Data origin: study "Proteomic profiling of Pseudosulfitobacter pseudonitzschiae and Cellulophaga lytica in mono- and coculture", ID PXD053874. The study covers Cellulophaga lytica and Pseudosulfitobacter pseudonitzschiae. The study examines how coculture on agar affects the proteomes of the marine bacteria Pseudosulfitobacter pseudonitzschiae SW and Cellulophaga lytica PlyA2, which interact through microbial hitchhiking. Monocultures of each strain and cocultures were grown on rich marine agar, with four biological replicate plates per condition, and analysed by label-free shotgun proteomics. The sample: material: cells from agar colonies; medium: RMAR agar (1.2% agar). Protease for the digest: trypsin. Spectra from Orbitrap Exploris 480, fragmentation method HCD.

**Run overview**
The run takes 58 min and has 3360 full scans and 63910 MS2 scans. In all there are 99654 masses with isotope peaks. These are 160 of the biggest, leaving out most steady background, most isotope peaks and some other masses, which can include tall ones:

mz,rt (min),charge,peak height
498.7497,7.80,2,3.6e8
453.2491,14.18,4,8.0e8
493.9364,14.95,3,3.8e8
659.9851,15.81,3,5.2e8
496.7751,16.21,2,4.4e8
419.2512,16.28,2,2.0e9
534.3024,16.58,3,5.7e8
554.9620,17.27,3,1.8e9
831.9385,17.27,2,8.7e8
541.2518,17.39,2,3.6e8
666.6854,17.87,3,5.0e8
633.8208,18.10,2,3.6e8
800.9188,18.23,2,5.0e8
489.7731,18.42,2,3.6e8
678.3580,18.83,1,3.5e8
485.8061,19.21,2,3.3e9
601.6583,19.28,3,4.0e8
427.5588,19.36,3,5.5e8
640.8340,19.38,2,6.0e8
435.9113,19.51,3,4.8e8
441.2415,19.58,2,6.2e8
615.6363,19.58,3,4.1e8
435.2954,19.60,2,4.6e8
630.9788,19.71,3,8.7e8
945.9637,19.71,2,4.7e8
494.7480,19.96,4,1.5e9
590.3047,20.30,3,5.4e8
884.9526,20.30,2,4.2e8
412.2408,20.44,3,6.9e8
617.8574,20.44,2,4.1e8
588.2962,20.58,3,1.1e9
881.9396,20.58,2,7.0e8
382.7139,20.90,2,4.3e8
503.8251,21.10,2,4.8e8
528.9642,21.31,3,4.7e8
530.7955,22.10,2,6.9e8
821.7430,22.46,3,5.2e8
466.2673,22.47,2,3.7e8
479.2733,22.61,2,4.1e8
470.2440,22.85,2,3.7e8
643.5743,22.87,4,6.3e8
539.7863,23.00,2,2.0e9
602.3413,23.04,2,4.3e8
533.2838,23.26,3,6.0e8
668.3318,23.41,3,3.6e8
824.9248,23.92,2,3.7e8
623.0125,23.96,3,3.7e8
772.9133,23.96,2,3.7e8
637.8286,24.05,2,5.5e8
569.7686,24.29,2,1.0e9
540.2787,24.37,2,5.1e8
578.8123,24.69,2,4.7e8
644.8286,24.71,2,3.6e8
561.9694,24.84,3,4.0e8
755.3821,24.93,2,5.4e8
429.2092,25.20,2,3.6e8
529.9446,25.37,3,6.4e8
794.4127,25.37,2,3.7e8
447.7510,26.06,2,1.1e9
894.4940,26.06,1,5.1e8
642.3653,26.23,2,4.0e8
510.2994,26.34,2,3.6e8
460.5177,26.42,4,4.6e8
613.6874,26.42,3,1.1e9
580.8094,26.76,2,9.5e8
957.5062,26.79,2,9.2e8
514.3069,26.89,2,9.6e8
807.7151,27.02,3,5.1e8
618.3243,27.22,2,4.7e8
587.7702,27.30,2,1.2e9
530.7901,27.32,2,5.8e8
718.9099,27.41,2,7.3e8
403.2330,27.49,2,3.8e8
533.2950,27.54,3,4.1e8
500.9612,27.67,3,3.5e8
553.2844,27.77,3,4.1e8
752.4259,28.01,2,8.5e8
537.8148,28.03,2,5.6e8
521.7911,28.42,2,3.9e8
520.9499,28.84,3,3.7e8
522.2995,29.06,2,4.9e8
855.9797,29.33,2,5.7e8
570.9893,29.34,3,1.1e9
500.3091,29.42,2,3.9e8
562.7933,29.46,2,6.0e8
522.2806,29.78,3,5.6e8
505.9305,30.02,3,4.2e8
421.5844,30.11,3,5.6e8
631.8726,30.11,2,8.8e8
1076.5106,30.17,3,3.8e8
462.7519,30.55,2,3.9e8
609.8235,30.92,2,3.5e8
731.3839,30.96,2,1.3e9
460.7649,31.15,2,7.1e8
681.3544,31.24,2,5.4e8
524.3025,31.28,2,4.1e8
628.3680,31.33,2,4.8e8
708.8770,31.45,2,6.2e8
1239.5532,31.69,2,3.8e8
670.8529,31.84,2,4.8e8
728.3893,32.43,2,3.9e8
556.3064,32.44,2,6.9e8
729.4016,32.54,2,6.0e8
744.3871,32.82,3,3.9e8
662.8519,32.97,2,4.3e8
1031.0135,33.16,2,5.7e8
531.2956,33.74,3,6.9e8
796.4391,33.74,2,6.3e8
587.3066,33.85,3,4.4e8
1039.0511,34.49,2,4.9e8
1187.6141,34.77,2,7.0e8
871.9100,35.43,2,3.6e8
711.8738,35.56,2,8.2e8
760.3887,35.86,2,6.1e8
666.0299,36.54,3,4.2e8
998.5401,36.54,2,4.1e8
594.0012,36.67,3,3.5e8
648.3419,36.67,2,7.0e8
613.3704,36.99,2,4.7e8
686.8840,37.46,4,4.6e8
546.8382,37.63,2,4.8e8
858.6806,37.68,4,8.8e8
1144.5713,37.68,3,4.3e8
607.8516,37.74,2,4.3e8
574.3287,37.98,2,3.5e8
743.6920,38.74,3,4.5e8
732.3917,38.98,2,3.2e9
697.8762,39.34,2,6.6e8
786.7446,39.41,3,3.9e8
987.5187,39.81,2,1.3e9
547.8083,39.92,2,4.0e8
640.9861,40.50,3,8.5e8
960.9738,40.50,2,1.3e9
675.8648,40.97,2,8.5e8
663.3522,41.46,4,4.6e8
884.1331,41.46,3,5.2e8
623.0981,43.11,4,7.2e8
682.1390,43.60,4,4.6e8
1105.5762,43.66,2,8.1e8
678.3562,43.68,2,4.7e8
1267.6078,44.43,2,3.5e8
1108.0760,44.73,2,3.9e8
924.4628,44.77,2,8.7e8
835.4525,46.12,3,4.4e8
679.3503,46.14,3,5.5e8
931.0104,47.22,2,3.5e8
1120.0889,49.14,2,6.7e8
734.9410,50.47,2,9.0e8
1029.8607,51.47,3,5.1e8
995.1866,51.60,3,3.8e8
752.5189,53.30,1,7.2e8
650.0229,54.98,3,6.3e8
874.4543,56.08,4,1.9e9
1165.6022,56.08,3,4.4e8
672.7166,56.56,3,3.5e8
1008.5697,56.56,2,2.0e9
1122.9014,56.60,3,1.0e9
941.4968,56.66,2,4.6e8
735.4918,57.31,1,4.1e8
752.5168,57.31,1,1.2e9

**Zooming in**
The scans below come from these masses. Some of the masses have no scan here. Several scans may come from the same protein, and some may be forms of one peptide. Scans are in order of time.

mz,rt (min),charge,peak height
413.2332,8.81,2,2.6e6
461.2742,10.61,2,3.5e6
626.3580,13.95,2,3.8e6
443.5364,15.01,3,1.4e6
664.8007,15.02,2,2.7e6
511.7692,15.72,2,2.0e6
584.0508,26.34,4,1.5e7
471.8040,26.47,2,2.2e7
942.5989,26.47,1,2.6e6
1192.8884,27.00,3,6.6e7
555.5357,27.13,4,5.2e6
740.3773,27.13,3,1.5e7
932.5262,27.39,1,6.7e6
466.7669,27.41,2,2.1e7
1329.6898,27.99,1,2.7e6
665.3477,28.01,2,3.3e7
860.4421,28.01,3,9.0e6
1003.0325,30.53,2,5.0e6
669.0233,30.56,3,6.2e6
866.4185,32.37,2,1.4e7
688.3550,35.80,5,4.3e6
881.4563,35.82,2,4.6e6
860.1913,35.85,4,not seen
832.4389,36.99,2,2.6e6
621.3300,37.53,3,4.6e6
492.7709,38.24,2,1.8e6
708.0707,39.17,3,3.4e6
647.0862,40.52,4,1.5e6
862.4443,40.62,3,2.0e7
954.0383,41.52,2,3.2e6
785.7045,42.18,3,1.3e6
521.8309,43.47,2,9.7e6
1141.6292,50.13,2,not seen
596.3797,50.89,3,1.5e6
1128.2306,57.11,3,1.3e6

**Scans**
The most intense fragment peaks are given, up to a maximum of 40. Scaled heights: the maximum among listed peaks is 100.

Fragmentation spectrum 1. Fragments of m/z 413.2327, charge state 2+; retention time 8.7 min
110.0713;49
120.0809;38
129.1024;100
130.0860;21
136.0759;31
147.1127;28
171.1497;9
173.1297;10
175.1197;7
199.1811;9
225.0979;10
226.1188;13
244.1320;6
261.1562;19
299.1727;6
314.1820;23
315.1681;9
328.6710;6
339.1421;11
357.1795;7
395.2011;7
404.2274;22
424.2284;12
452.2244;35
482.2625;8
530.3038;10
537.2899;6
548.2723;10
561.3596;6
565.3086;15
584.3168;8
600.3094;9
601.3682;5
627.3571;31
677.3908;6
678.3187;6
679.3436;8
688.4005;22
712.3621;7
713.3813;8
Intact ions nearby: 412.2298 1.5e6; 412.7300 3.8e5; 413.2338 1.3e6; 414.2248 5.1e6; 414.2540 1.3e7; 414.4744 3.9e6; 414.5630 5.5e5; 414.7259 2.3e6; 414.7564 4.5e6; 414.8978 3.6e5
Leading candidate: HSNLLNK
Estimated probability: 99%
Fragment matches:
110.0713 → immonium H
129.1024 → y1-H2O
130.0860 → y1-NH3
147.1127 → y1
225.0979 → b2
244.1320 → y2-NH3
261.1562 → y2
315.1681 → int. SNL
339.1421 → b3
404.2274 → prec-H2O 2+
424.2284 → a4
452.2244 → b4
548.2723 → b5-NH3
565.3086 → b5
601.3682 → y5
679.3436 → b6
688.4005 → y6

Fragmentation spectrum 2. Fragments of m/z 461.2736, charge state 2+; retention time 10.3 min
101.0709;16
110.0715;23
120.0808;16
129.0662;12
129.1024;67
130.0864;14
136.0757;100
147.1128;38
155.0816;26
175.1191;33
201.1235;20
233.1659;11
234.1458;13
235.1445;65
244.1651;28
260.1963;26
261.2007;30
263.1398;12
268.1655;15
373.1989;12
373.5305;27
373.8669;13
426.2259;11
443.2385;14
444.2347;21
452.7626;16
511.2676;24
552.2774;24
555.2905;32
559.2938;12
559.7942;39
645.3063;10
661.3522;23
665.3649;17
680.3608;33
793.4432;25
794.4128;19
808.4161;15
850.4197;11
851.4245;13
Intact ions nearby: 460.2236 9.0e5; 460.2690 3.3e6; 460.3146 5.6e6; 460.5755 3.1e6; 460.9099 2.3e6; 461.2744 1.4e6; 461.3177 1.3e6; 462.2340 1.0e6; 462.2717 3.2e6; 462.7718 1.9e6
Leading candidate: KLTTYAPK
Estimated probability: 99%
Fragment matches:
129.1024 → y1-H2O
130.0864 → y1-NH3
136.0757 → immonium Y
147.1128 → y1
244.1651 → y2
452.7626 → prec-NH3 2+
661.3522 → b6-NH3
680.3608 → y6
793.4432 → y7

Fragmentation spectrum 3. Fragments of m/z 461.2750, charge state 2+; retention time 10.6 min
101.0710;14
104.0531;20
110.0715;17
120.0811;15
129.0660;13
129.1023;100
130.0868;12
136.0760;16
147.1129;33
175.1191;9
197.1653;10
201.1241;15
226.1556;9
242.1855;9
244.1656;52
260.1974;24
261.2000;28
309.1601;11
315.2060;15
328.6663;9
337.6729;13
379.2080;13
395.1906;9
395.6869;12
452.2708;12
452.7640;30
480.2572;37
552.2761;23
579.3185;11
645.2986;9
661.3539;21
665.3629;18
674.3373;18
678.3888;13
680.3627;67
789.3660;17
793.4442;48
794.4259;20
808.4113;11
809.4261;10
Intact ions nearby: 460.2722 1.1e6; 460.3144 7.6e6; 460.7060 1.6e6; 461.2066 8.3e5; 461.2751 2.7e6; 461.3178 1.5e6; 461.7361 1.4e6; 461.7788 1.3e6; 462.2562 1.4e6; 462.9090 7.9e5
Same precursor as scan 2 and at about the same time. Recurring here: that scan's y1, y2, y6 and y7.
Leading candidate: KLTTYAPK
Estimated probability: 99%
Fragment matches:
129.1023 → y1-H2O
130.0868 → y1-NH3
136.0760 → immonium Y
147.1129 → y1
226.1556 → y2-H2O
242.1855 → b2
244.1656 → y2
315.2060 → y3
452.2708 → prec-H2O 2+
452.7640 → prec-NH3 2+
579.3185 → y5
661.3539 → b6-NH3
678.3888 → b6
680.3627 → y6
793.4442 → y7
Probably mixed in: MDGHTFGR (2+, m/z 460.71): y1 175.1191, y3 379.2080, y4 480.2572, y6 674.3373, y7 789.3660

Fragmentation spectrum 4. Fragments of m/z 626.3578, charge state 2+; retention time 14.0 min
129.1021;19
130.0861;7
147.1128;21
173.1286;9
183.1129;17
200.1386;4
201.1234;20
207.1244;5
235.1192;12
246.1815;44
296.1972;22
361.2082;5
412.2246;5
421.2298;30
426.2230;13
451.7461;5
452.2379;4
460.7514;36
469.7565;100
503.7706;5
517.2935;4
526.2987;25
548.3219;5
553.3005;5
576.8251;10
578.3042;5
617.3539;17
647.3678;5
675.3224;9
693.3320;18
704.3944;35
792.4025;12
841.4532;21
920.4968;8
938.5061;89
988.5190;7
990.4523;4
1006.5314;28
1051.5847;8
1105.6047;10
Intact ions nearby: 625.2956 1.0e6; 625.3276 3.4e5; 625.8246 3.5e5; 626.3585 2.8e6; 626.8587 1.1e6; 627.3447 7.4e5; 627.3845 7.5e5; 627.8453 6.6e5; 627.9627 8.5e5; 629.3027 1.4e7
Leading candidate: LSPIHSEDILK
Estimated probability: 25%
Fragment matches:
129.1021 → y1-H2O
130.0861 → y1-NH3
147.1128 → y1
173.1286 → a2
183.1129 → b2-H2O
201.1234 → b2
412.2246 → y7-H2O 2+
421.2298 → y7 2+
517.2935 → y9-H2O 2+
526.2987 → y9 2+
548.3219 → b5
553.3005 → b10 2+
617.3539 → y5
704.3944 → y6
841.4532 → y7
1051.5847 → y9
1105.6047 → b10

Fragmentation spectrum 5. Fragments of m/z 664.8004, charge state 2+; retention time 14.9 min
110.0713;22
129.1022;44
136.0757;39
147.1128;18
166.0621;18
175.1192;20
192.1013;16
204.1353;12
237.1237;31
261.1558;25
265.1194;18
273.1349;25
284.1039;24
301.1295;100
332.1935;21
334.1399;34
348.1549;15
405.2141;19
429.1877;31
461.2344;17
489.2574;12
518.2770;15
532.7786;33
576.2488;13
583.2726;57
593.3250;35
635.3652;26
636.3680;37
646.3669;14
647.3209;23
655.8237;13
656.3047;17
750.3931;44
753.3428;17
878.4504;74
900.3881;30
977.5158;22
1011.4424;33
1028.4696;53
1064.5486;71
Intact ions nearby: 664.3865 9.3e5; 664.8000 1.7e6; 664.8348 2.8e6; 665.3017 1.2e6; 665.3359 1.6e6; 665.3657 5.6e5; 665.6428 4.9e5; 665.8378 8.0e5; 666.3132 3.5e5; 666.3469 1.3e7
Leading candidate: YHQFYEAENK
Estimated probability: 99%
Fragment matches:
110.0713 → immonium H
129.1022 → y1-H2O
136.0757 → immonium Y
147.1128 → y1
261.1558 → y2
273.1349 → a2
301.1295 → b2
429.1877 → b3
461.2344 → y4
583.2726 → y9 2+
753.3428 → y6
1011.4424 → y8-NH3
1028.4696 → y8
Probably mixed in: YTSVQDFQGKR (2+, m/z 664.84): y1 175.1192, b2 265.1194, y5 635.3652, y6 750.3931, y7 878.4504, y8 977.5158, y9 1064.5486

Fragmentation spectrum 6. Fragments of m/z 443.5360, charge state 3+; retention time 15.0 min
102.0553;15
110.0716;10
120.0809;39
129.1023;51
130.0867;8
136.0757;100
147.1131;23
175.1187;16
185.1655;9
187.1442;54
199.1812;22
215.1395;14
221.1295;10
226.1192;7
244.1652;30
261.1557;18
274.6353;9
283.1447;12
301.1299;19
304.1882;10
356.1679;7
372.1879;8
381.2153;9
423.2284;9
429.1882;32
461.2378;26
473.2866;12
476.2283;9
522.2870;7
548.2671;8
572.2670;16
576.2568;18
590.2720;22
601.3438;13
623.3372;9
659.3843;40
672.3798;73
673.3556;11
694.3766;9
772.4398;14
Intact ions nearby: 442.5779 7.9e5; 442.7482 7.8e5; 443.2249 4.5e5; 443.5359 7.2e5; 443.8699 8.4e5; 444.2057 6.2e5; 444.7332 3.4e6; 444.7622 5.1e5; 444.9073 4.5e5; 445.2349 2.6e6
Same neutral mass as scan 5, at another charge and at about the same time. Shared peaks include that scan's b2, b3, y1, y2 and y4.
Leading candidate: YHQFYEAENK
Estimated probability: 99%
Fragment matches:
102.0553 → immonium E
110.0716 → immonium H
120.0809 → immonium F
129.1023 → y1-H2O
130.0867 → y1-NH3
136.0757 → immonium Y
147.1131 → y1
261.1557 → y2
301.1299 → b2
372.1879 → y3-H2O
429.1882 → b3
461.2378 → y4
572.2670 → y5-H2O
576.2568 → b4

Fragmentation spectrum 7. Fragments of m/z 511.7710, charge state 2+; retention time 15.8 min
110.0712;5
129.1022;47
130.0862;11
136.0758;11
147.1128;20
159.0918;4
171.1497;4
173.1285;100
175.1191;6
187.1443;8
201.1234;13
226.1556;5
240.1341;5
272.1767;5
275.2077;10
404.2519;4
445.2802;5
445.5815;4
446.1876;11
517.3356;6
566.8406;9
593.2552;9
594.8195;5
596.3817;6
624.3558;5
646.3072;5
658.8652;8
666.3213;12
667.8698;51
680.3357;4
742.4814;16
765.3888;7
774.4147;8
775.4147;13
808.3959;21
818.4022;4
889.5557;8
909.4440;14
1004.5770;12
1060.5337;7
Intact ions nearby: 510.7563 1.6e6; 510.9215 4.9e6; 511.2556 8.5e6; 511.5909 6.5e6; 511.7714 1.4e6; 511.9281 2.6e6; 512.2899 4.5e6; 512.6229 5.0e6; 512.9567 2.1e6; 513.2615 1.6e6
Leading candidate: ITGANYVER
Estimated probability: 80%
Fragment matches:
136.0758 → immonium Y
175.1191 → y1
187.1443 → a2
680.3357 → y5
808.3959 → y7
909.4440 → y8

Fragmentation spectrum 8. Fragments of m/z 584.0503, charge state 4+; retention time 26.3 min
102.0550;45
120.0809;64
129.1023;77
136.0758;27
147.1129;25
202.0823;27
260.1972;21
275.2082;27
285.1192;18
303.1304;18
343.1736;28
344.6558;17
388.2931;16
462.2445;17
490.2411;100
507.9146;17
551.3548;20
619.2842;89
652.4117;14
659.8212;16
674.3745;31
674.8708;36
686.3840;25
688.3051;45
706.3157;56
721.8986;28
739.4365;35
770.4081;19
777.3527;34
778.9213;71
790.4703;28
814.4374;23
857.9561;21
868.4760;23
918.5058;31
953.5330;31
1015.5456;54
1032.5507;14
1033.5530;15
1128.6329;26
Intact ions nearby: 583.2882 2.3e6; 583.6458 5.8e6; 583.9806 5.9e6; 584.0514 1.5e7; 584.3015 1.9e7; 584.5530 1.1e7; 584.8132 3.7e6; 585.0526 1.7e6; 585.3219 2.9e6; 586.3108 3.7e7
Leading candidate: no peptide assigned

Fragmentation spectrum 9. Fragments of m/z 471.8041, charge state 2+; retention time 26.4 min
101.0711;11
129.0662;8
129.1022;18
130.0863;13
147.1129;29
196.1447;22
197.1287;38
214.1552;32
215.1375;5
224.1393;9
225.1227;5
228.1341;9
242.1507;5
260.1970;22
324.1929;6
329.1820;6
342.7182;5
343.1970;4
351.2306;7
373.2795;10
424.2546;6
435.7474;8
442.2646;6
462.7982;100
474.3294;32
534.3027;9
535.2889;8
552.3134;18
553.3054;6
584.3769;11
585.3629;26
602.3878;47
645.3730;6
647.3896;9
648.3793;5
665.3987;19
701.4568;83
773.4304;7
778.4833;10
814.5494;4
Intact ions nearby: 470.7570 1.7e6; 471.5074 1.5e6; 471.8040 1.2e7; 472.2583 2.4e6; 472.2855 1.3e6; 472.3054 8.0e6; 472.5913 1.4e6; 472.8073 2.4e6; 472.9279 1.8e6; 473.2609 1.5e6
Leading candidate: QIVQTLLK
Estimated probability: 99%
Fragment matches:
101.0711 → a1
129.1022 → y1-H2O
130.0863 → y1-NH3
147.1129 → y1
197.1287 → int. TL-H2O
214.1552 → a2
215.1375 → int. TL
224.1393 → b2-H2O
225.1227 → b2-NH3
228.1341 → int. VQ
242.1507 → b2
260.1970 → y2
324.1929 → b3-NH3
329.1820 → int. VQT
342.7182 → y6-NH3 2+
343.1970 → int. QTL
351.2306 → y6 2+
373.2795 → y3
442.2646 → int. IVQT
462.7982 → prec-H2O 2+
474.3294 → y4
552.3134 → b5-H2O
584.3769 → y5-H2O
585.3629 → y5-NH3
602.3878 → y5
665.3987 → b6-H2O
701.4568 → y6
778.4833 → b7-H2O

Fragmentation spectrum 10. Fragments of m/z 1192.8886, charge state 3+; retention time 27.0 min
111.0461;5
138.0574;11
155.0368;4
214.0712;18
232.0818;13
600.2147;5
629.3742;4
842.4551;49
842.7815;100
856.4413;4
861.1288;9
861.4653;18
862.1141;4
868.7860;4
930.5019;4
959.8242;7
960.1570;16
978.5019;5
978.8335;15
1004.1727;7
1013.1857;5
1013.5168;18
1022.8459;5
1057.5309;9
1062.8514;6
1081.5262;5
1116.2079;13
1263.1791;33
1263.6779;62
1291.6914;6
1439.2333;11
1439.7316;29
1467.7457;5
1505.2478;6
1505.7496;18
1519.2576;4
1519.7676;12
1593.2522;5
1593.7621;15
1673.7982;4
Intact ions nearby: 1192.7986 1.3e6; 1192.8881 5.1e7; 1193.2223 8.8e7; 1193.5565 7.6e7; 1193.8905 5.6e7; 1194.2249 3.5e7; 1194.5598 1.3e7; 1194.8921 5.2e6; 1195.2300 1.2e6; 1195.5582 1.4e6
Leading candidate: unidentified

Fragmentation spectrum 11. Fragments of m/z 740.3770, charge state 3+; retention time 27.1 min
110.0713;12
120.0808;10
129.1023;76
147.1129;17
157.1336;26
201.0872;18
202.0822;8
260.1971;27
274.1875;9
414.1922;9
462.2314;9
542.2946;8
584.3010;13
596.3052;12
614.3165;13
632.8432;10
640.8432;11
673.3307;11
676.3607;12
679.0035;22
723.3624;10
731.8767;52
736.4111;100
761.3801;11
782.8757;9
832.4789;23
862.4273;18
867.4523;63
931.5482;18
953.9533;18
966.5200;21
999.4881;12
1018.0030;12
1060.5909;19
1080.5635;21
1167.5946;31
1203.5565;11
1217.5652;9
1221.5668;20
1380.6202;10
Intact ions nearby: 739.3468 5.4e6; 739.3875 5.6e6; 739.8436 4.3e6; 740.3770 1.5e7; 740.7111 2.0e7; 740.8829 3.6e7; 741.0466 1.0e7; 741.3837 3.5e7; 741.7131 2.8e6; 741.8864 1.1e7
Leading candidate: AIKNDIAIYSMHTALDNSNK
Estimated probability: 99%
Fragment matches:
110.0713 → immonium H
129.1023 → y1-H2O
147.1129 → y1
157.1336 → a2
462.2314 → y4
542.2946 → b5
679.0035 → y18 3+
761.3801 → y7
782.8757 → y14 2+
862.4273 → y8
953.9533 → y17 2+
999.4881 → y9
1018.0030 → y18 2+
1217.5652 → y11
1380.6202 → y12
Probably mixed in: EALSNVMPHVEVR (2+, m/z 740.88): b2 201.0872, y2 274.1875, b6 614.3165, y6 736.4111, y7 867.4523, y8 966.5200, y9 1080.5635, y10 1167.5946

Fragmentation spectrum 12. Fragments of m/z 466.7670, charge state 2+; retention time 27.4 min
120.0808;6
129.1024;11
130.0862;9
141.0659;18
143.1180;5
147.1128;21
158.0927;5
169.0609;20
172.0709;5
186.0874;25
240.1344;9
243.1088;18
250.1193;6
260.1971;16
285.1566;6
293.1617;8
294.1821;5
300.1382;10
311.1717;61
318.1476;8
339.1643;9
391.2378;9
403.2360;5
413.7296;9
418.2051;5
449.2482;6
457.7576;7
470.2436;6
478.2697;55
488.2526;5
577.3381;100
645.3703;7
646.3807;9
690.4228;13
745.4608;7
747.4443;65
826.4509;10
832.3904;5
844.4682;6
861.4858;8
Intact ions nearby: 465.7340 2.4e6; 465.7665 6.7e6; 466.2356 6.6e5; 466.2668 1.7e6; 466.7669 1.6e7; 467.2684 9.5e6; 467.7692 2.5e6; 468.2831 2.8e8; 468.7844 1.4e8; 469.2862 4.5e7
Leading candidate: ANGLVSMIK
Estimated probability: 99%
Fragment matches:
129.1024 → y1-H2O
130.0862 → y1-NH3
147.1128 → y1
158.0927 → a2
169.0609 → b2-NH3
172.0709 → int. NG
186.0874 → b2
243.1088 → b3
260.1971 → y2
285.1566 → int. NGL
300.1382 → int. VSM-H2O
318.1476 → int. VSM
339.1643 → b4-NH3
391.2378 → y3
457.7576 → prec-H2O 2+
478.2697 → y4
577.3381 → y5
690.4228 → y6
747.4443 → y7
844.4682 → y8-NH3
861.4858 → y8

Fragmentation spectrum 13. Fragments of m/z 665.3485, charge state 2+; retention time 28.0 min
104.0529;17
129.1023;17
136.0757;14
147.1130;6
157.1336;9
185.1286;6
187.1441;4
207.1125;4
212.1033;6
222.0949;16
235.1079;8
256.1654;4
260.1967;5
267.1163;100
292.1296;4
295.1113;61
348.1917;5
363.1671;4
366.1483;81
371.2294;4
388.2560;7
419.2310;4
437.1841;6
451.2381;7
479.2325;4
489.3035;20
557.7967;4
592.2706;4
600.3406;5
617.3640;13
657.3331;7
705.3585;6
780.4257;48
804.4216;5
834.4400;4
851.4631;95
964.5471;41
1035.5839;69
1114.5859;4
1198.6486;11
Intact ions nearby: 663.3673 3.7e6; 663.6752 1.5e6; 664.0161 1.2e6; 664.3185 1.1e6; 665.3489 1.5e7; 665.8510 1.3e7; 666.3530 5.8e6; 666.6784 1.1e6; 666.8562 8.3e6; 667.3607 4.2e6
Leading candidate: MYAIAYQTQLK
Estimated probability: 99%
Fragment matches:
104.0529 → immonium M
129.1023 → y1-H2O
136.0757 → immonium Y
147.1130 → y1
157.1336 → int. AI-CO
185.1286 → int. AI
207.1125 → int. YA-CO
235.1079 → int. YA
256.1654 → int. AIA
260.1967 → y2
267.1163 → a2
292.1296 → int. YQ
295.1113 → b2
348.1917 → int. YAI
363.1671 → int. AYQ
366.1483 → b3
371.2294 → y3-NH3
388.2560 → y3
419.2310 → int. YAIA
451.2381 → a4
479.2325 → b4
489.3035 → y4
600.3406 → y5-NH3
617.3640 → y5
780.4257 → y6
834.4400 → y7-NH3
851.4631 → y7
964.5471 → y8
1035.5839 → y9
1198.6486 → y10

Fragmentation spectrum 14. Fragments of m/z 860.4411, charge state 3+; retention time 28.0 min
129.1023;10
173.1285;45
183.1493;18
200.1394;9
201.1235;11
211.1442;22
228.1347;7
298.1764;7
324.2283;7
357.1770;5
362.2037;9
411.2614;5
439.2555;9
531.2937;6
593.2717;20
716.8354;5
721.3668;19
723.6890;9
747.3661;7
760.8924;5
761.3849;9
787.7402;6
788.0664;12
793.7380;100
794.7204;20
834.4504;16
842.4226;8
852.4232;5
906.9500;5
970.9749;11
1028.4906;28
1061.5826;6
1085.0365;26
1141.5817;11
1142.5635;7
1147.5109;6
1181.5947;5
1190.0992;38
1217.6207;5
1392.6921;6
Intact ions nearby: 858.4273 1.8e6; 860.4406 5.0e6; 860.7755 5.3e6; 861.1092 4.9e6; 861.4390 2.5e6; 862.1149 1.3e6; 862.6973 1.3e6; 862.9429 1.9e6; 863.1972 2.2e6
Leading candidate: SLPLIDEQYKTDDNIIKGC[+71.0371]QSK
Estimated probability: 90%
Fragment matches:
129.1023 → y1-H2O
173.1285 → a2
183.1493 → int. LP-CO
200.1394 → int. NI-CO
201.1235 → b2
211.1442 → int. LP
228.1347 → int. NI
298.1764 → b3
324.2283 → int. LPL
362.2037 → y3
411.2614 → b4
439.2555 → int. PLID
531.2937 → y9 2+
593.2717 → y5
721.3668 → y6
760.8924 → y13 2+
761.3849 → y19 3+
793.7380 → y20 3+
834.4504 → y7
842.4226 → y14 2+
970.9749 → y16 2+
1028.4906 → y17 2+
1061.5826 → y9
1085.0365 → y18 2+
1141.5817 → y19 2+
1181.5947 → y20-NH3 2+
1190.0992 → y20 2+
1392.6921 → y12

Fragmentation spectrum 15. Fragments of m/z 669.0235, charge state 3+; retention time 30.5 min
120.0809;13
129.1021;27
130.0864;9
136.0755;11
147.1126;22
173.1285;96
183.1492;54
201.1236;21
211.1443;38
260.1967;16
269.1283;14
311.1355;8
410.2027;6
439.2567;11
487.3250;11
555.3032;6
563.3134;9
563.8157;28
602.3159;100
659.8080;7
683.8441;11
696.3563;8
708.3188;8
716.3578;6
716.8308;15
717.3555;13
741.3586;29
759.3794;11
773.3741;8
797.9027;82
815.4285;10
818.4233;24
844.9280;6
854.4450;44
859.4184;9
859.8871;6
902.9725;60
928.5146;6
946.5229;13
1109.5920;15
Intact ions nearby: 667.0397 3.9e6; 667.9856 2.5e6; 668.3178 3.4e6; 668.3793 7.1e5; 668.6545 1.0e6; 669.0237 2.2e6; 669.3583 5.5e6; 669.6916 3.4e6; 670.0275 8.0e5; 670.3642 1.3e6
Against scan 14, this peptide measures about 574.25 Da lighter. The peaks in common include that scan's b2. Moved by the same mass, divided by the ion's charge: scan 14's y6 to 147.1126 (y1 here), y7 to 260.1967 (y2 here), y9 to 487.3250 (y4 here), y12 to 818.4233 (y7 here), y14 2+ to 555.3032 (y9 2+ here).
Leading candidate: SLPLIDEQYKTDDNIIK
Estimated probability: 99%
Fragment matches:
129.1021 → y1-H2O
130.0864 → y1-NH3
136.0755 → immonium Y
147.1126 → y1
173.1285 → a2
183.1492 → int. LP-CO
201.1236 → b2
211.1443 → int. LP
260.1967 → y2
439.2567 → int. PLID
487.3250 → y4
555.3032 → y9 2+
602.3159 → y15 3+
683.8441 → y11 2+
696.3563 → int. PLIDEQ
741.3586 → y12 2+
797.9027 → y13 2+
818.4233 → y7
854.4450 → y14 2+
902.9725 → y15 2+
928.5146 → y8-H2O
946.5229 → y8
1109.5920 → y9

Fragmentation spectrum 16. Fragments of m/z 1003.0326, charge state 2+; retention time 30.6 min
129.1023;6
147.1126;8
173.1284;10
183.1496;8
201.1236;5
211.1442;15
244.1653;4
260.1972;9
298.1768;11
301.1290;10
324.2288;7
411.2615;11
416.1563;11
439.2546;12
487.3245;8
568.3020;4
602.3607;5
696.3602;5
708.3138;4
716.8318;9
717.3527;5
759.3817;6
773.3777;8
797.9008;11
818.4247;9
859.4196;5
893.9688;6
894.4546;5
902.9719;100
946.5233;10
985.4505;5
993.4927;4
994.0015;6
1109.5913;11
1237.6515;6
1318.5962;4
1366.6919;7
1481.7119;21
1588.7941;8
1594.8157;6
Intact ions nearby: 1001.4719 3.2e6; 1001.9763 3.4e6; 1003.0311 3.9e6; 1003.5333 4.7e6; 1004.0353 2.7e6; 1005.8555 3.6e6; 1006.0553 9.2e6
Same neutral mass as scan 15, at another charge and at about the same time. Shared peaks include that scan's y1, y2, y4, y7, y8, y9, y13 2+ and y15 2+.
Leading candidate: SLPLIDEQYKTDDNIIK
Estimated probability: 99%
Fragment matches:
129.1023 → y1-H2O
147.1126 → y1
173.1284 → a2
183.1496 → int. LP-CO
201.1236 → b2
211.1442 → int. LP
260.1972 → y2
298.1768 → b3
324.2288 → int. LPL
411.2615 → b4
439.2546 → int. PLID
487.3245 → y4
568.3020 → int. PLIDE
602.3607 → y5
696.3602 → int. PLIDEQ
797.9008 → y13 2+
818.4247 → y7
893.9688 → y15-H2O 2+
894.4546 → y15-NH3 2+
902.9719 → y15 2+
946.5233 → y8
1109.5913 → y9
1237.6515 → y10
1366.6919 → y11
1481.7119 → y12
1594.8157 → y13

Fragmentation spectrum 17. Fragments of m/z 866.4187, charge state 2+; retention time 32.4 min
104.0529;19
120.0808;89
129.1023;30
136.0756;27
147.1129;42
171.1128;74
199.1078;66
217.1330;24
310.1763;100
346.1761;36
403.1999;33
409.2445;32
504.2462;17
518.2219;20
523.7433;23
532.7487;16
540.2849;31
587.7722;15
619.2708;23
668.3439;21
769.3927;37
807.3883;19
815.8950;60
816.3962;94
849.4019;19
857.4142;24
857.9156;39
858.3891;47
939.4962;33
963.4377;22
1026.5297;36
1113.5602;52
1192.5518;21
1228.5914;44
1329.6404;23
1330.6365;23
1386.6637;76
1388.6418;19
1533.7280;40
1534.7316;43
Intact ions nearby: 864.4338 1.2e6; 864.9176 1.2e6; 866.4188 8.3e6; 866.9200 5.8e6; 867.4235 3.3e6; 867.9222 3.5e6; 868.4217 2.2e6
Leading candidate: TPFGTDSSGLTQMVYK
Estimated probability: 99%
Fragment matches:
104.0529 → immonium M
120.0808 → immonium F
129.1023 → y1-H2O
136.0756 → immonium Y
147.1129 → y1
171.1128 → a2
199.1078 → b2
310.1763 → y2
346.1761 → b3
403.1999 → b4
409.2445 → y3
504.2462 → b5
518.2219 → int. PFGTD
540.2849 → y4
619.2708 → b6
668.3439 → y5
769.3927 → y6
815.8950 → y15 2+
816.3962 → y15 2+ M+1
857.4142 → prec-H2O 2+
857.9156 → prec-H2O 2+ M+1
939.4962 → y8
963.4377 → b10
1026.5297 → y9
1113.5602 → y10
1192.5518 → b12
1228.5914 → y11
1329.6404 → y12
1330.6365 → y12 M+1
1386.6637 → y13
1533.7280 → y14
1534.7316 → y14 M+1

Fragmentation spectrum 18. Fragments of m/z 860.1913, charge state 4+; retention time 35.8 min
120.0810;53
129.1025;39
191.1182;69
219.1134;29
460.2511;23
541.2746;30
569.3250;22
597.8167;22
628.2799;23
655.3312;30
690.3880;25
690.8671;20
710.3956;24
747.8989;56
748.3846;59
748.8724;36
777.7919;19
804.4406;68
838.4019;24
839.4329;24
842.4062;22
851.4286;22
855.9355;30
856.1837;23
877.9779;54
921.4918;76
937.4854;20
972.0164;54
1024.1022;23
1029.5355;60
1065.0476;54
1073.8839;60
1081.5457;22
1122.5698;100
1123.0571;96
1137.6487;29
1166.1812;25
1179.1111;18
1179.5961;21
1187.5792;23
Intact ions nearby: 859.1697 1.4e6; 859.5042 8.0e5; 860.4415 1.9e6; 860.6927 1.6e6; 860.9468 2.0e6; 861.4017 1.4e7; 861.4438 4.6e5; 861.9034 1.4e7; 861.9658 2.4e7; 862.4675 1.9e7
Leading candidate: AFSGQHPKDIIDADTSFIDEIGLKEHLSPTR
Estimated probability: 99%
Fragment matches:
120.0810 → immonium F
191.1182 → a2
219.1134 → b2
460.2511 → y4
541.2746 → b10 2+
569.3250 → y10 2+
597.8167 → b11 2+
628.2799 → b6
655.3312 → b12 2+
690.3880 → y12 2+
710.3956 → y6
747.8989 → y13 2+
804.4406 → y14 2+
839.4329 → y7
842.4062 → b16 2+
855.9355 → prec-NH3 4+
856.1837 → prec-NH3 4+ M+1
877.9779 → y15 2+
921.4918 → y16 2+
937.4854 → y25 3+
972.0164 → y17 2+
1029.5355 → y18 2+
1065.0476 → y19 2+
1073.8839 → y29 3+
1081.5457 → b10
1122.5698 → y20 2+
1137.6487 → y10
1179.1111 → y21 2+

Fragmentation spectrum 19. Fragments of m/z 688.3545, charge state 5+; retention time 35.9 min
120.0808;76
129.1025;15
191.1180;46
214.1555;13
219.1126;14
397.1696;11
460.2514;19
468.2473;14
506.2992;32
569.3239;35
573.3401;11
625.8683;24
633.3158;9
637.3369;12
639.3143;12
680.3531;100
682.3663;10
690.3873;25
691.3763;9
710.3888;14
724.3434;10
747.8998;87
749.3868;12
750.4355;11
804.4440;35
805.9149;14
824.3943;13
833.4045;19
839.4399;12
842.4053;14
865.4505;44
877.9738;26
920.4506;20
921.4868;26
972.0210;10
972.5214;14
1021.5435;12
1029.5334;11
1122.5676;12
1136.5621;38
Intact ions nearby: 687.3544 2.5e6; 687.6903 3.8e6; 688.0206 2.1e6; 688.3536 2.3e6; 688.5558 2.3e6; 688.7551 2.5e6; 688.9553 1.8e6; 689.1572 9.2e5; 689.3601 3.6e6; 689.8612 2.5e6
The same neutral mass as scan 18, at another charge and at about the same time. Recurring here: scan 18's y12 2+, y13 2+, y14 2+, y15 2+, y16 2+, y17 2+, y18 2+ and y20 2+.
Leading candidate: AFSGQHPKDIIDADTSFIDEIGLKEHLSPTR
Estimated probability: 99%
Fragment matches:
120.0808 → immonium F
191.1180 → a2
219.1126 → b2
460.2514 → y4
569.3239 → y10 2+
573.3401 → y5
625.8683 → y11 2+
690.3873 → y12 2+
710.3888 → y6
747.8998 → y13 2+
804.4440 → y14 2+
824.3943 → b23 3+
833.4045 → b16-H2O 2+
839.4399 → y7
842.4053 → b16 2+
877.9738 → y15 2+
921.4868 → y16 2+
972.0210 → y17 2+
972.5214 → y17 2+ M+1
1029.5334 → y18 2+
1122.5676 → y20 2+

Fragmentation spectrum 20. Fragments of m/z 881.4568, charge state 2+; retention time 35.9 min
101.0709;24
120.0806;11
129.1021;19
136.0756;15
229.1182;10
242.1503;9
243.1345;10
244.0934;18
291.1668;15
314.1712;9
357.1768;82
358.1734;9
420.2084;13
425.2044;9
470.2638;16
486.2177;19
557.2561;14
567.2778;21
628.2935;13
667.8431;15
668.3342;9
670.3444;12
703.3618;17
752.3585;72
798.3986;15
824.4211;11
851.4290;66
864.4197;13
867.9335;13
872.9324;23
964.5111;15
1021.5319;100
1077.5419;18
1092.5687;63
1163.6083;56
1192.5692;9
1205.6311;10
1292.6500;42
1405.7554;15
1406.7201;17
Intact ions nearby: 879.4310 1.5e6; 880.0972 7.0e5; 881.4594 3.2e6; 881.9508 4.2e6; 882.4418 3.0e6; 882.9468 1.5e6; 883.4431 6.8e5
Leading candidate: unassigned

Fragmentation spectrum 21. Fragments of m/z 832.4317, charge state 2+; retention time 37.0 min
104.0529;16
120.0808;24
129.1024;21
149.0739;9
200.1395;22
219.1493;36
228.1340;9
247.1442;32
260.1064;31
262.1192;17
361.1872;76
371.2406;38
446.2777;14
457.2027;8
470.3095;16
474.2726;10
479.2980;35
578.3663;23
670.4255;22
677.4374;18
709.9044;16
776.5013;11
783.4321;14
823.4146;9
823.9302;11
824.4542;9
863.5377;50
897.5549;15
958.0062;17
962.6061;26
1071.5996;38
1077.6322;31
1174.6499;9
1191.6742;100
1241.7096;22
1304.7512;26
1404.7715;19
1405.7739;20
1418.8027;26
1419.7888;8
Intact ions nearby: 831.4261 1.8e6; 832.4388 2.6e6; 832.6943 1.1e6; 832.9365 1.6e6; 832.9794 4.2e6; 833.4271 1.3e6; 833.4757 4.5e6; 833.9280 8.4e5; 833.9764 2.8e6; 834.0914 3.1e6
Leading candidate: MQYGIC[+71.0371]NLSIVPVR
Estimated probability: 90%
Fragment matches:
104.0529 → immonium M
260.1064 → b2
371.2406 → y3
470.3095 → y4
670.4255 → y6
823.9302 → prec-NH3 2+
897.5549 → y8
1071.5996 → y9
1241.7096 → y11
1404.7715 → y12
1405.7739 → y12 M+1
Probably mixed in: VFNINDVSVVVGFKK (2+, m/z 832.97): b2 247.1442, b3 361.1872, b4 474.2726, y4 479.2980, y5 578.3663, y6 677.4374, y7 776.5013, y8 863.5377, y9 962.6061, y10 1077.6322, y11 1191.6742, y12 1304.7512, y13 1418.8027

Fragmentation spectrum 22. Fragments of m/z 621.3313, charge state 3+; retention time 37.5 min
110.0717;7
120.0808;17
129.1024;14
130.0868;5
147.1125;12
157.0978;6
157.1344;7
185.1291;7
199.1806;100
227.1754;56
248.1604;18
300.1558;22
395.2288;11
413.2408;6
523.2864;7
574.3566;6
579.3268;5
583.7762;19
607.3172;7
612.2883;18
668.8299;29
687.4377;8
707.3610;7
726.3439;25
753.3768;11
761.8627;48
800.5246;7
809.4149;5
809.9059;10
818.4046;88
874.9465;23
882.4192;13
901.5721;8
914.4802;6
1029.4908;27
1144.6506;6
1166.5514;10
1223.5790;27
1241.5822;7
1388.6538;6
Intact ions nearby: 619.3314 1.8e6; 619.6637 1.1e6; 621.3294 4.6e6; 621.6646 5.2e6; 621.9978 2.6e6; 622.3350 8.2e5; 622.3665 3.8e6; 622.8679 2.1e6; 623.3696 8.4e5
Leading candidate: ILLADIGHFETEQFTK
Estimated probability: 99%
Fragment matches:
110.0717 → immonium H
120.0808 → immonium F
129.1024 → y1-H2O
130.0868 → y1-NH3
147.1125 → y1
157.1344 → int. LA-CO
185.1291 → int. LA
199.1806 → a2
227.1754 → b2
248.1604 → y2
300.1558 → int. LAD
395.2288 → y3
413.2408 → int. LLAD
523.2864 → y4
583.7762 → y9 2+
612.2883 → y10 2+
668.8299 → y11 2+
726.3439 → y12 2+
753.3768 → y6
761.8627 → y13 2+
818.4046 → y14 2+
874.9465 → y15 2+
882.4192 → y7
1029.4908 → y8
1166.5514 → y9
1223.5790 → y10

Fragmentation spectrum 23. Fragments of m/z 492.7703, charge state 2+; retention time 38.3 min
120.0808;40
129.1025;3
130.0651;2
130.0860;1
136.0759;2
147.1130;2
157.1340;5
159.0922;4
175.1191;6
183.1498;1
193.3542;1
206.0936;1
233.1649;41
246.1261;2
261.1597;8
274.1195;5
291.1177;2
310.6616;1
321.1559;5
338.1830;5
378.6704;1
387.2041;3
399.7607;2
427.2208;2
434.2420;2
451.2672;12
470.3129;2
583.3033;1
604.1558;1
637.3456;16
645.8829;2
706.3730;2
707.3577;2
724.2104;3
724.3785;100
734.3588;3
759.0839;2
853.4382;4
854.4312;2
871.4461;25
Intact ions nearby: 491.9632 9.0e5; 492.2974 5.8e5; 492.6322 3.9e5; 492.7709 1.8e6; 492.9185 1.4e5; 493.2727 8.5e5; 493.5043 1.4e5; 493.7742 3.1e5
Leading candidate: LFSWIYR
Estimated probability: 99%
Fragment matches:
120.0808 → immonium F
136.0759 → immonium Y
159.0922 → immonium W
175.1191 → y1
233.1649 → a2
246.1261 → int. SW-CO
261.1597 → b2
274.1195 → int. SW
310.6616 → y4-NH3 2+
321.1559 → y2-NH3
338.1830 → y2
387.2041 → int. SWI
427.2208 → y6-H2O 2+
434.2420 → y3-NH3
451.2672 → y3
637.3456 → y4
706.3730 → y5-H2O
707.3577 → y5-NH3
724.3785 → y5
853.4382 → y6-H2O
871.4461 → y6

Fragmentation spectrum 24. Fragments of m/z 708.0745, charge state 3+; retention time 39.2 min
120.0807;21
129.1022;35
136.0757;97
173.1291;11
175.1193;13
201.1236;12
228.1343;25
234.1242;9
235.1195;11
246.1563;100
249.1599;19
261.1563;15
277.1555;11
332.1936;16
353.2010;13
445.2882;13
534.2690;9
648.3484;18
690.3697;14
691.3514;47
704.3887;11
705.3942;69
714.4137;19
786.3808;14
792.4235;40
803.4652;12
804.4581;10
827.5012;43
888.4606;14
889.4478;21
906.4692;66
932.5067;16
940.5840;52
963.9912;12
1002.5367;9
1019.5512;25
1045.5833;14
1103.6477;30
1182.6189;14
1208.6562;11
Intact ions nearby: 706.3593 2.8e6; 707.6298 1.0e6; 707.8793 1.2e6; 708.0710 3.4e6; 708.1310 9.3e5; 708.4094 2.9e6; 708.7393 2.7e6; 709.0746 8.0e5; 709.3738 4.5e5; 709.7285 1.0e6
Leading candidate: SKLVNTALLYLNSPYLAGGK
Estimated probability: 90%
Fragment matches:
129.1022 → y1-H2O
136.0757 → immonium Y
228.1343 → int. LN
249.1599 → int. LY-CO
261.1563 → y3
277.1555 → int. LY
332.1936 → y4
353.2010 → y7 2+
648.3484 → y12 2+
705.3942 → y7
714.4137 → b7
792.4235 → y8
827.5012 → b8
888.4606 → y9-H2O
889.4478 → y9-NH3
906.4692 → y9
940.5840 → b9
1019.5512 → y10
1103.6477 → b10
1182.6189 → y11

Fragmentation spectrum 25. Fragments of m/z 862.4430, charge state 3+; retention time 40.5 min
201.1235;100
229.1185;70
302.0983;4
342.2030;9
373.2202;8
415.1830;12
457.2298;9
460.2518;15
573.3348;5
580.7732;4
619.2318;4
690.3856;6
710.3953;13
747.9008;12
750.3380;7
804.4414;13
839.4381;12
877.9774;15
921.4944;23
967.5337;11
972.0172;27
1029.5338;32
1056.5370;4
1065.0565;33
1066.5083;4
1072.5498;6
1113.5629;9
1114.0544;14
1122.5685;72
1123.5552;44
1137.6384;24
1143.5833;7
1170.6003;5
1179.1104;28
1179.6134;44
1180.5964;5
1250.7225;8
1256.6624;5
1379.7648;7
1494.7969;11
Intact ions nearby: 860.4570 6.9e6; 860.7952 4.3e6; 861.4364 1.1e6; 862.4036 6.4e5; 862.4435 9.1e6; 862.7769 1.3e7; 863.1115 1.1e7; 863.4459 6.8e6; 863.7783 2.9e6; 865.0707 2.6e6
Relative to scan 18, this peptide measures about 852.43 Da lighter. Recurring here: scan 18's y14 2+, y15 2+, y16 2+, y17 2+, y18 2+, y19 2+, y20 2+ and y21 2+. Moved by the same mass: that scan's b10 to 229.1185 (b2 here).
Leading candidate: DIIDADTSFIDEIGLKEHLSPTR
Estimated probability: 99%
Fragment matches:
201.1235 → a2
229.1185 → b2
302.0983 → int. DAD
342.2030 → b3
373.2202 → y3
415.1830 → int. IDAD
457.2298 → b4
460.2518 → y4
573.3348 → y5
690.3856 → y12 2+
710.3953 → y6
747.9008 → y13 2+
804.4414 → y14 2+
839.4381 → y7
877.9774 → y15 2+
921.4944 → y16 2+
967.5337 → y8
972.0172 → y17 2+
1029.5338 → y18 2+
1056.5370 → y19-NH3 2+
1065.0565 → y19 2+
1113.5629 → y20-H2O 2+
1114.0544 → y20-NH3 2+
1122.5685 → y20 2+
1137.6384 → y10
1170.6003 → y21-NH3 2+
1179.1104 → y21 2+
1179.6134 → y21 2+ M+1
1250.7225 → y11
1379.7648 → y12
1494.7969 → y13

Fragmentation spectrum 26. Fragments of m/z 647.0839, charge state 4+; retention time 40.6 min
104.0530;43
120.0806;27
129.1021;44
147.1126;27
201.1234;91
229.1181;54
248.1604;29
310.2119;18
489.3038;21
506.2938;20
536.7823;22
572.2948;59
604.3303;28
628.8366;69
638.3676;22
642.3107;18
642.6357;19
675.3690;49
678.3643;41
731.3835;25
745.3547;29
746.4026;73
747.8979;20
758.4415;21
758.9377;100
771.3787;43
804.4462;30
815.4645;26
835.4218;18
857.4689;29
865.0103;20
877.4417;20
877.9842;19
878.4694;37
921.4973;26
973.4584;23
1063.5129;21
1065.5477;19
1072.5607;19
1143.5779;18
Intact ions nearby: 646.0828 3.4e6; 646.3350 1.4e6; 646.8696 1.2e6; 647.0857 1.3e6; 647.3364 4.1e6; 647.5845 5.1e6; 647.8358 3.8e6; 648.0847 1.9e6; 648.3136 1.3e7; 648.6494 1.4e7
Leading candidate: GFLHLYNGQEAVLAGSLHAMDLTK
Estimated probability: 90%
Fragment matches:
104.0530 → immonium M
120.0806 → immonium F
129.1021 → y1-H2O
147.1126 → y1
248.1604 → y2
536.7823 → y10 2+
572.2948 → y11 2+
628.8366 → y12 2+
678.3643 → y13 2+
731.3835 → b6
877.4417 → b17-NH3 2+
1072.5607 → y10
1143.5779 → y11

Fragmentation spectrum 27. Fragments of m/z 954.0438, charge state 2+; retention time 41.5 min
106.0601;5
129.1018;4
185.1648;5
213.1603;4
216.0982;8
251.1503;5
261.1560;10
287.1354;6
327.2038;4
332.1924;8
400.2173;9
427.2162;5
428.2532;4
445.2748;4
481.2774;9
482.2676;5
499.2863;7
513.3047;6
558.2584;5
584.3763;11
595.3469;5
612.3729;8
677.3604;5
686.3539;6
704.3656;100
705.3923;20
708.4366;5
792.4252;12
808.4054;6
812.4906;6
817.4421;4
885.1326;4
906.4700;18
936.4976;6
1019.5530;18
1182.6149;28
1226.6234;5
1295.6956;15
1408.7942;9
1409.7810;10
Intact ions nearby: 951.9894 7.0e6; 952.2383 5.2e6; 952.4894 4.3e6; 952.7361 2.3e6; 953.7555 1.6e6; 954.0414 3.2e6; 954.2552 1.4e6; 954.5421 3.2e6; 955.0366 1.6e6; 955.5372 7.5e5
Against scan 24, the neutral mass is about 215.13 Da lighter. Recurring here: scan 24's y3, y4, y7, y8, y9, y10 and y11. Moved by the same mass: that scan's b7 to 499.2863 (b5 here), b8 to 612.3729 (b6 here).
Leading candidate: LVNTALLYLNSPYLAGGK
Estimated probability: 90%
Fragment matches:
129.1018 → y1-H2O
185.1648 → a2
213.1603 → b2
216.0982 → int. NT
261.1560 → y3
287.1354 → int. NTA
327.2038 → b3
332.1924 → y4
400.2173 → int. NTAL
428.2532 → b4
445.2748 → y5
481.2774 → b5-H2O
482.2676 → b5-NH3
499.2863 → b5
584.3763 → a6
595.3469 → b6-NH3
612.3729 → b6
705.3923 → y7
708.4366 → b7-NH3
792.4252 → y8
906.4700 → y9
1019.5530 → y10
1182.6149 → y11
1295.6956 → y12
1408.7942 → y13

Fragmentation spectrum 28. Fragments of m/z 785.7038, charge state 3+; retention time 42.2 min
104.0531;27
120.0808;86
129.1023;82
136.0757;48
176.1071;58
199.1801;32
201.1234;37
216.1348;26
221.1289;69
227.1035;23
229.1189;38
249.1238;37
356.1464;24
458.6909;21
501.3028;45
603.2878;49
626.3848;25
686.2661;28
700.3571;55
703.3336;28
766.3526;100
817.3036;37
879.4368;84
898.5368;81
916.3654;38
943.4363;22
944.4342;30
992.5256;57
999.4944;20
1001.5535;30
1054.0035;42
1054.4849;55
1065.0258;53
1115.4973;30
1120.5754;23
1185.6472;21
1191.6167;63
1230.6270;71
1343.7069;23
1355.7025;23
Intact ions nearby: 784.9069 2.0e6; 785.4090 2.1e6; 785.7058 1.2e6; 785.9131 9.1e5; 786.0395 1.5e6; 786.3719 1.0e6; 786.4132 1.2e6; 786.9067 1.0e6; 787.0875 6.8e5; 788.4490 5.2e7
Leading candidate: FTPEENSEMVAQLLYGDHFK
Estimated probability: 90%
Fragment matches:
104.0531 → immonium M
120.0808 → immonium F
129.1023 → y1-H2O
136.0757 → immonium Y
221.1289 → a2
227.1035 → int. PE
249.1238 → b2
356.1464 → int. PEE
603.2878 → y5
686.2661 → int. PEENSE
766.3526 → y6
879.4368 → y7
916.3654 → b8-H2O
992.5256 → y8
1054.0035 → y18 2+
1120.5754 → y9
1191.6167 → y10

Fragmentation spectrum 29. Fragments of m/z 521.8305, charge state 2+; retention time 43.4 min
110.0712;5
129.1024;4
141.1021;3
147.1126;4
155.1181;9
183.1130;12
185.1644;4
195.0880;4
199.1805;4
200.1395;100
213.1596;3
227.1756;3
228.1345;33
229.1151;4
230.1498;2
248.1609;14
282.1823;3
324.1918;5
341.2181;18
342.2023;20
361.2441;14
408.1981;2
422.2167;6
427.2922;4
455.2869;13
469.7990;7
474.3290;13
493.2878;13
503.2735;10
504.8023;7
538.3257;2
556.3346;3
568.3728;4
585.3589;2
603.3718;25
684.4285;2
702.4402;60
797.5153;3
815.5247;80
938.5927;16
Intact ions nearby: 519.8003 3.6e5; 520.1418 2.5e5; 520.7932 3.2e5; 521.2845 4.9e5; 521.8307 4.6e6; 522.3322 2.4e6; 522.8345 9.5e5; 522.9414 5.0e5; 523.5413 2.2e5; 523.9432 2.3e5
Leading candidate: NLLVEILTK
Estimated probability: 99%
Fragment matches:
129.1024 → y1-H2O
147.1126 → y1
185.1644 → int. LV-CO
199.1805 → int. LL-CO
200.1395 → a2
213.1596 → int. LV
227.1756 → int. LL
228.1345 → b2
230.1498 → y2-H2O
248.1609 → y2
324.1918 → b3-NH3
341.2181 → b3
342.2023 → int. LVE
361.2441 → y3
455.2869 → int. LLVE
474.3290 → y4
585.3589 → y5-H2O
603.3718 → y5
684.4285 → y6-H2O
702.4402 → y6
797.5153 → y7-H2O
815.5247 → y7

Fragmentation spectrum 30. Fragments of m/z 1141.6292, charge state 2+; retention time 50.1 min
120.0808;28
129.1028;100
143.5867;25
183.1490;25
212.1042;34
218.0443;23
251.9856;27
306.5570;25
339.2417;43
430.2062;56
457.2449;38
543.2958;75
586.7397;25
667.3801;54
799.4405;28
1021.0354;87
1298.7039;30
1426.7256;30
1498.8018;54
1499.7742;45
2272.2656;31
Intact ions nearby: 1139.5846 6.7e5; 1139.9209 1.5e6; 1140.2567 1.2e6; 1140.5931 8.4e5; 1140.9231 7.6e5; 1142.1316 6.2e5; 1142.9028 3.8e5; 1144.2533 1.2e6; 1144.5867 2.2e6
Leading candidate: KIPNFAISLSESITNPIKYF
Estimated probability: 90%
Fragment matches:
120.0808 → immonium F
339.2417 → b3
430.2062 → int. PNFA
457.2449 → y3
543.2958 → int. PNFAI
667.3801 → y5
799.4405 → b15-H2O 2+
1021.0354 → y18 2+
1498.8018 → y13

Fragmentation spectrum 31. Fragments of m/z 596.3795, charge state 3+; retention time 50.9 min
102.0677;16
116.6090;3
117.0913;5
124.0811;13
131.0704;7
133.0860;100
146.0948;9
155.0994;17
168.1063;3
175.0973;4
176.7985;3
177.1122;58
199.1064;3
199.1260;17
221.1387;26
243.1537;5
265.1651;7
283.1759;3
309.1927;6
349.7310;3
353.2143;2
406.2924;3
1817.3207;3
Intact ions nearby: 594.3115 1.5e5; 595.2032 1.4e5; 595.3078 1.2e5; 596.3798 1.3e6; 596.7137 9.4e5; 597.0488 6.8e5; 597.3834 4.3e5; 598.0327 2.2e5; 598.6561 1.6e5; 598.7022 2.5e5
Leading candidate: none found

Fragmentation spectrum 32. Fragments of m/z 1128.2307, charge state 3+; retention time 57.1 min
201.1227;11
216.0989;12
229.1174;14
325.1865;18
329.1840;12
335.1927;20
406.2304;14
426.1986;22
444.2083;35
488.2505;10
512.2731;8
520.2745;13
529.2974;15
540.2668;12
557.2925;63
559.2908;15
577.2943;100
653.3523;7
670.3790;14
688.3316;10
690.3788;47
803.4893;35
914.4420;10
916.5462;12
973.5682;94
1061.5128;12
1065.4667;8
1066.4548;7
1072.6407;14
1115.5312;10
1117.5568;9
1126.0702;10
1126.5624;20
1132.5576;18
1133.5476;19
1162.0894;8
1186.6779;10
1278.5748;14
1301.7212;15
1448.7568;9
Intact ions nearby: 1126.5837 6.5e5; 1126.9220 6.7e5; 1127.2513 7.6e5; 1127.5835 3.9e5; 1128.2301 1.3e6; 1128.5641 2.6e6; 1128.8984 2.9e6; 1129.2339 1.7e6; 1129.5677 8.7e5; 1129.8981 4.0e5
Leading candidate: DITNIIEDFAPLNYAEDFDNVGLLIGNASTK
Estimated probability: 99%
Fragment matches:
201.1227 → a2
216.0989 → int. TN
229.1174 → b2
325.1865 → int. PLN
329.1840 → int. ITN
335.1927 → y3
406.2304 → y4
426.1986 → b4-H2O
444.2083 → b4
488.2505 → int. PLNY
520.2745 → y5
529.2974 → a5
540.2668 → b5-NH3
557.2925 → b5
559.2908 → y6-H2O
577.2943 → y6
653.3523 → b6-NH3
670.3790 → b6
688.3316 → int. PLNYAE
690.3788 → y7
914.4420 → b8
916.5462 → y9
973.5682 → y10
1061.5128 → b9
1072.6407 → y11
1115.5312 → b10-NH3
1117.5568 → y21-NH3 2+
1126.0702 → y21 2+
1126.5624 → y21 2+ M+1
1132.5576 → b10
1186.6779 → y12
1301.7212 → y13
1448.7568 → y14

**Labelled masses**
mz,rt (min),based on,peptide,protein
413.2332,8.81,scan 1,HSNLLNK,GTP cyclohydrolase 1 type 2 homolog (F0RAN4)
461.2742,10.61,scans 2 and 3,KLTTYAPK,GTP cyclohydrolase 1 type 2 homolog (F0RAN4)
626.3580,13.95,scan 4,LSPIHSEDILK (only a guess),-
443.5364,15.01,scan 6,YHQFYEAENK,GTP cyclohydrolase 1 type 2 homolog (F0RAN4)
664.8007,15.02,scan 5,YHQFYEAENK,GTP cyclohydrolase 1 type 2 homolog (F0RAN4)
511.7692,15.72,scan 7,ITGANYVER (uncertain),"GTP cyclohydrolase 1 type 2 homolog (F0RAN4), if the peptide is right"
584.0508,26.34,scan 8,unknown,-
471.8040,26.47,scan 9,QIVQTLLK,GTP cyclohydrolase 1 type 2 homolog (F0RAN4)
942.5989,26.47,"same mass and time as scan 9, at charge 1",QIVQTLLK,GTP cyclohydrolase 1 type 2 homolog (F0RAN4)
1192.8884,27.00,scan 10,unknown,-
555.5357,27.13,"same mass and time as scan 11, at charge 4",AIKNDIAIYSMHTALDNSNK,GTP cyclohydrolase 1 type 2 homolog (F0RAN4)
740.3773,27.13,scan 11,AIKNDIAIYSMHTALDNSNK,GTP cyclohydrolase 1 type 2 homolog (F0RAN4)
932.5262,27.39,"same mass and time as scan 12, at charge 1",ANGLVSMIK,Fe-S metabolism associated SufE (F0R9K9)
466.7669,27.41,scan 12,ANGLVSMIK,Fe-S metabolism associated SufE (F0R9K9)
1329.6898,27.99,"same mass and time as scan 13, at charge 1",MYAIAYQTQLK,Fe-S metabolism associated SufE (F0R9K9)
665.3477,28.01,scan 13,MYAIAYQTQLK,Fe-S metabolism associated SufE (F0R9K9)
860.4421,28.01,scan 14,SLPLIDEQYKTDDNIIKGC[+71.0371]QSK,Fe-S metabolism associated SufE (F0R9K9)
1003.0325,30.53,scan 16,SLPLIDEQYKTDDNIIK,Fe-S metabolism associated SufE (F0R9K9)
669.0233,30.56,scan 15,SLPLIDEQYKTDDNIIK,Fe-S metabolism associated SufE (F0R9K9)
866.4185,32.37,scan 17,TPFGTDSSGLTQMVYK,NLP/P60 protein (F0RHG7)
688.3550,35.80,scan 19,AFSGQHPKDIIDADTSFIDEIGLKEHLSPTR,Fe-S metabolism associated SufE (F0R9K9)
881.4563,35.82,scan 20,unknown,-
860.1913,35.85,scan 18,AFSGQHPKDIIDADTSFIDEIGLKEHLSPTR,Fe-S metabolism associated SufE (F0R9K9)
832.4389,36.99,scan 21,MQYGIC[+71.0371]NLSIVPVR,NLP/P60 protein (F0RHG7)
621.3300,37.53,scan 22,ILLADIGHFETEQFTK,GTP cyclohydrolase 1 type 2 homolog (F0RAN4)
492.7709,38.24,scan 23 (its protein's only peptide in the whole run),LFSWIYR,RNA polymerase sigma factor (F0RIN2) (rests on one peptide)
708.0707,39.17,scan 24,SKLVNTALLYLNSPYLAGGK,NLP/P60 protein (F0RHG7)
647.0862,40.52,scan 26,GFLHLYNGQEAVLAGSLHAMDLTK,pdhA
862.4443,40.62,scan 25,DIIDADTSFIDEIGLKEHLSPTR,Fe-S metabolism associated SufE (F0R9K9)
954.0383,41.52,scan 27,LVNTALLYLNSPYLAGGK,NLP/P60 protein (F0RHG7)
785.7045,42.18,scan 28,FTPEENSEMVAQLLYGDHFK,NLP/P60 protein (F0RHG7)
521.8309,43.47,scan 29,NLLVEILTK,GTP cyclohydrolase 1 type 2 homolog (F0RAN4)
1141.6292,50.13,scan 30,KIPNFAISLSESITNPIKYF,GTP cyclohydrolase 1 type 2 homolog (F0RAN4)
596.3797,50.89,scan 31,unknown,-
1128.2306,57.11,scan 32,DITNIIEDFAPLNYAEDFDNVGLLIGNASTK,GTP cyclohydrolase 1 type 2 homolog (F0RAN4)

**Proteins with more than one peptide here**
- Scans 1, 2, 3, 5, 6, 9, 11, 22, 29, 30 and 32: 9 peptides of GTP cyclohydrolase 1 type 2 homolog (Celly_0592, F0RAN4). These scans cover residues 5-35, 88-107, 134-141, 210-217, 270-276 and 310-364 of its 364 residues. Scan 7 may belong here too.
- Scans 12, 13, 14, 15, 16, 18, 19 and 25: 6 peptides of Fe-S metabolism associated SufE (Celly_1517, F0R9K9). These scans cover residues 33-54, 87-126 and 130-140 of its 140 residues.
- Scans 17, 21, 24, 27 and 28: 5 peptides of NLP/P60 protein (Celly_2416, F0RHG7). These scans cover residues 1-34 and 126-161 of its 250 residues.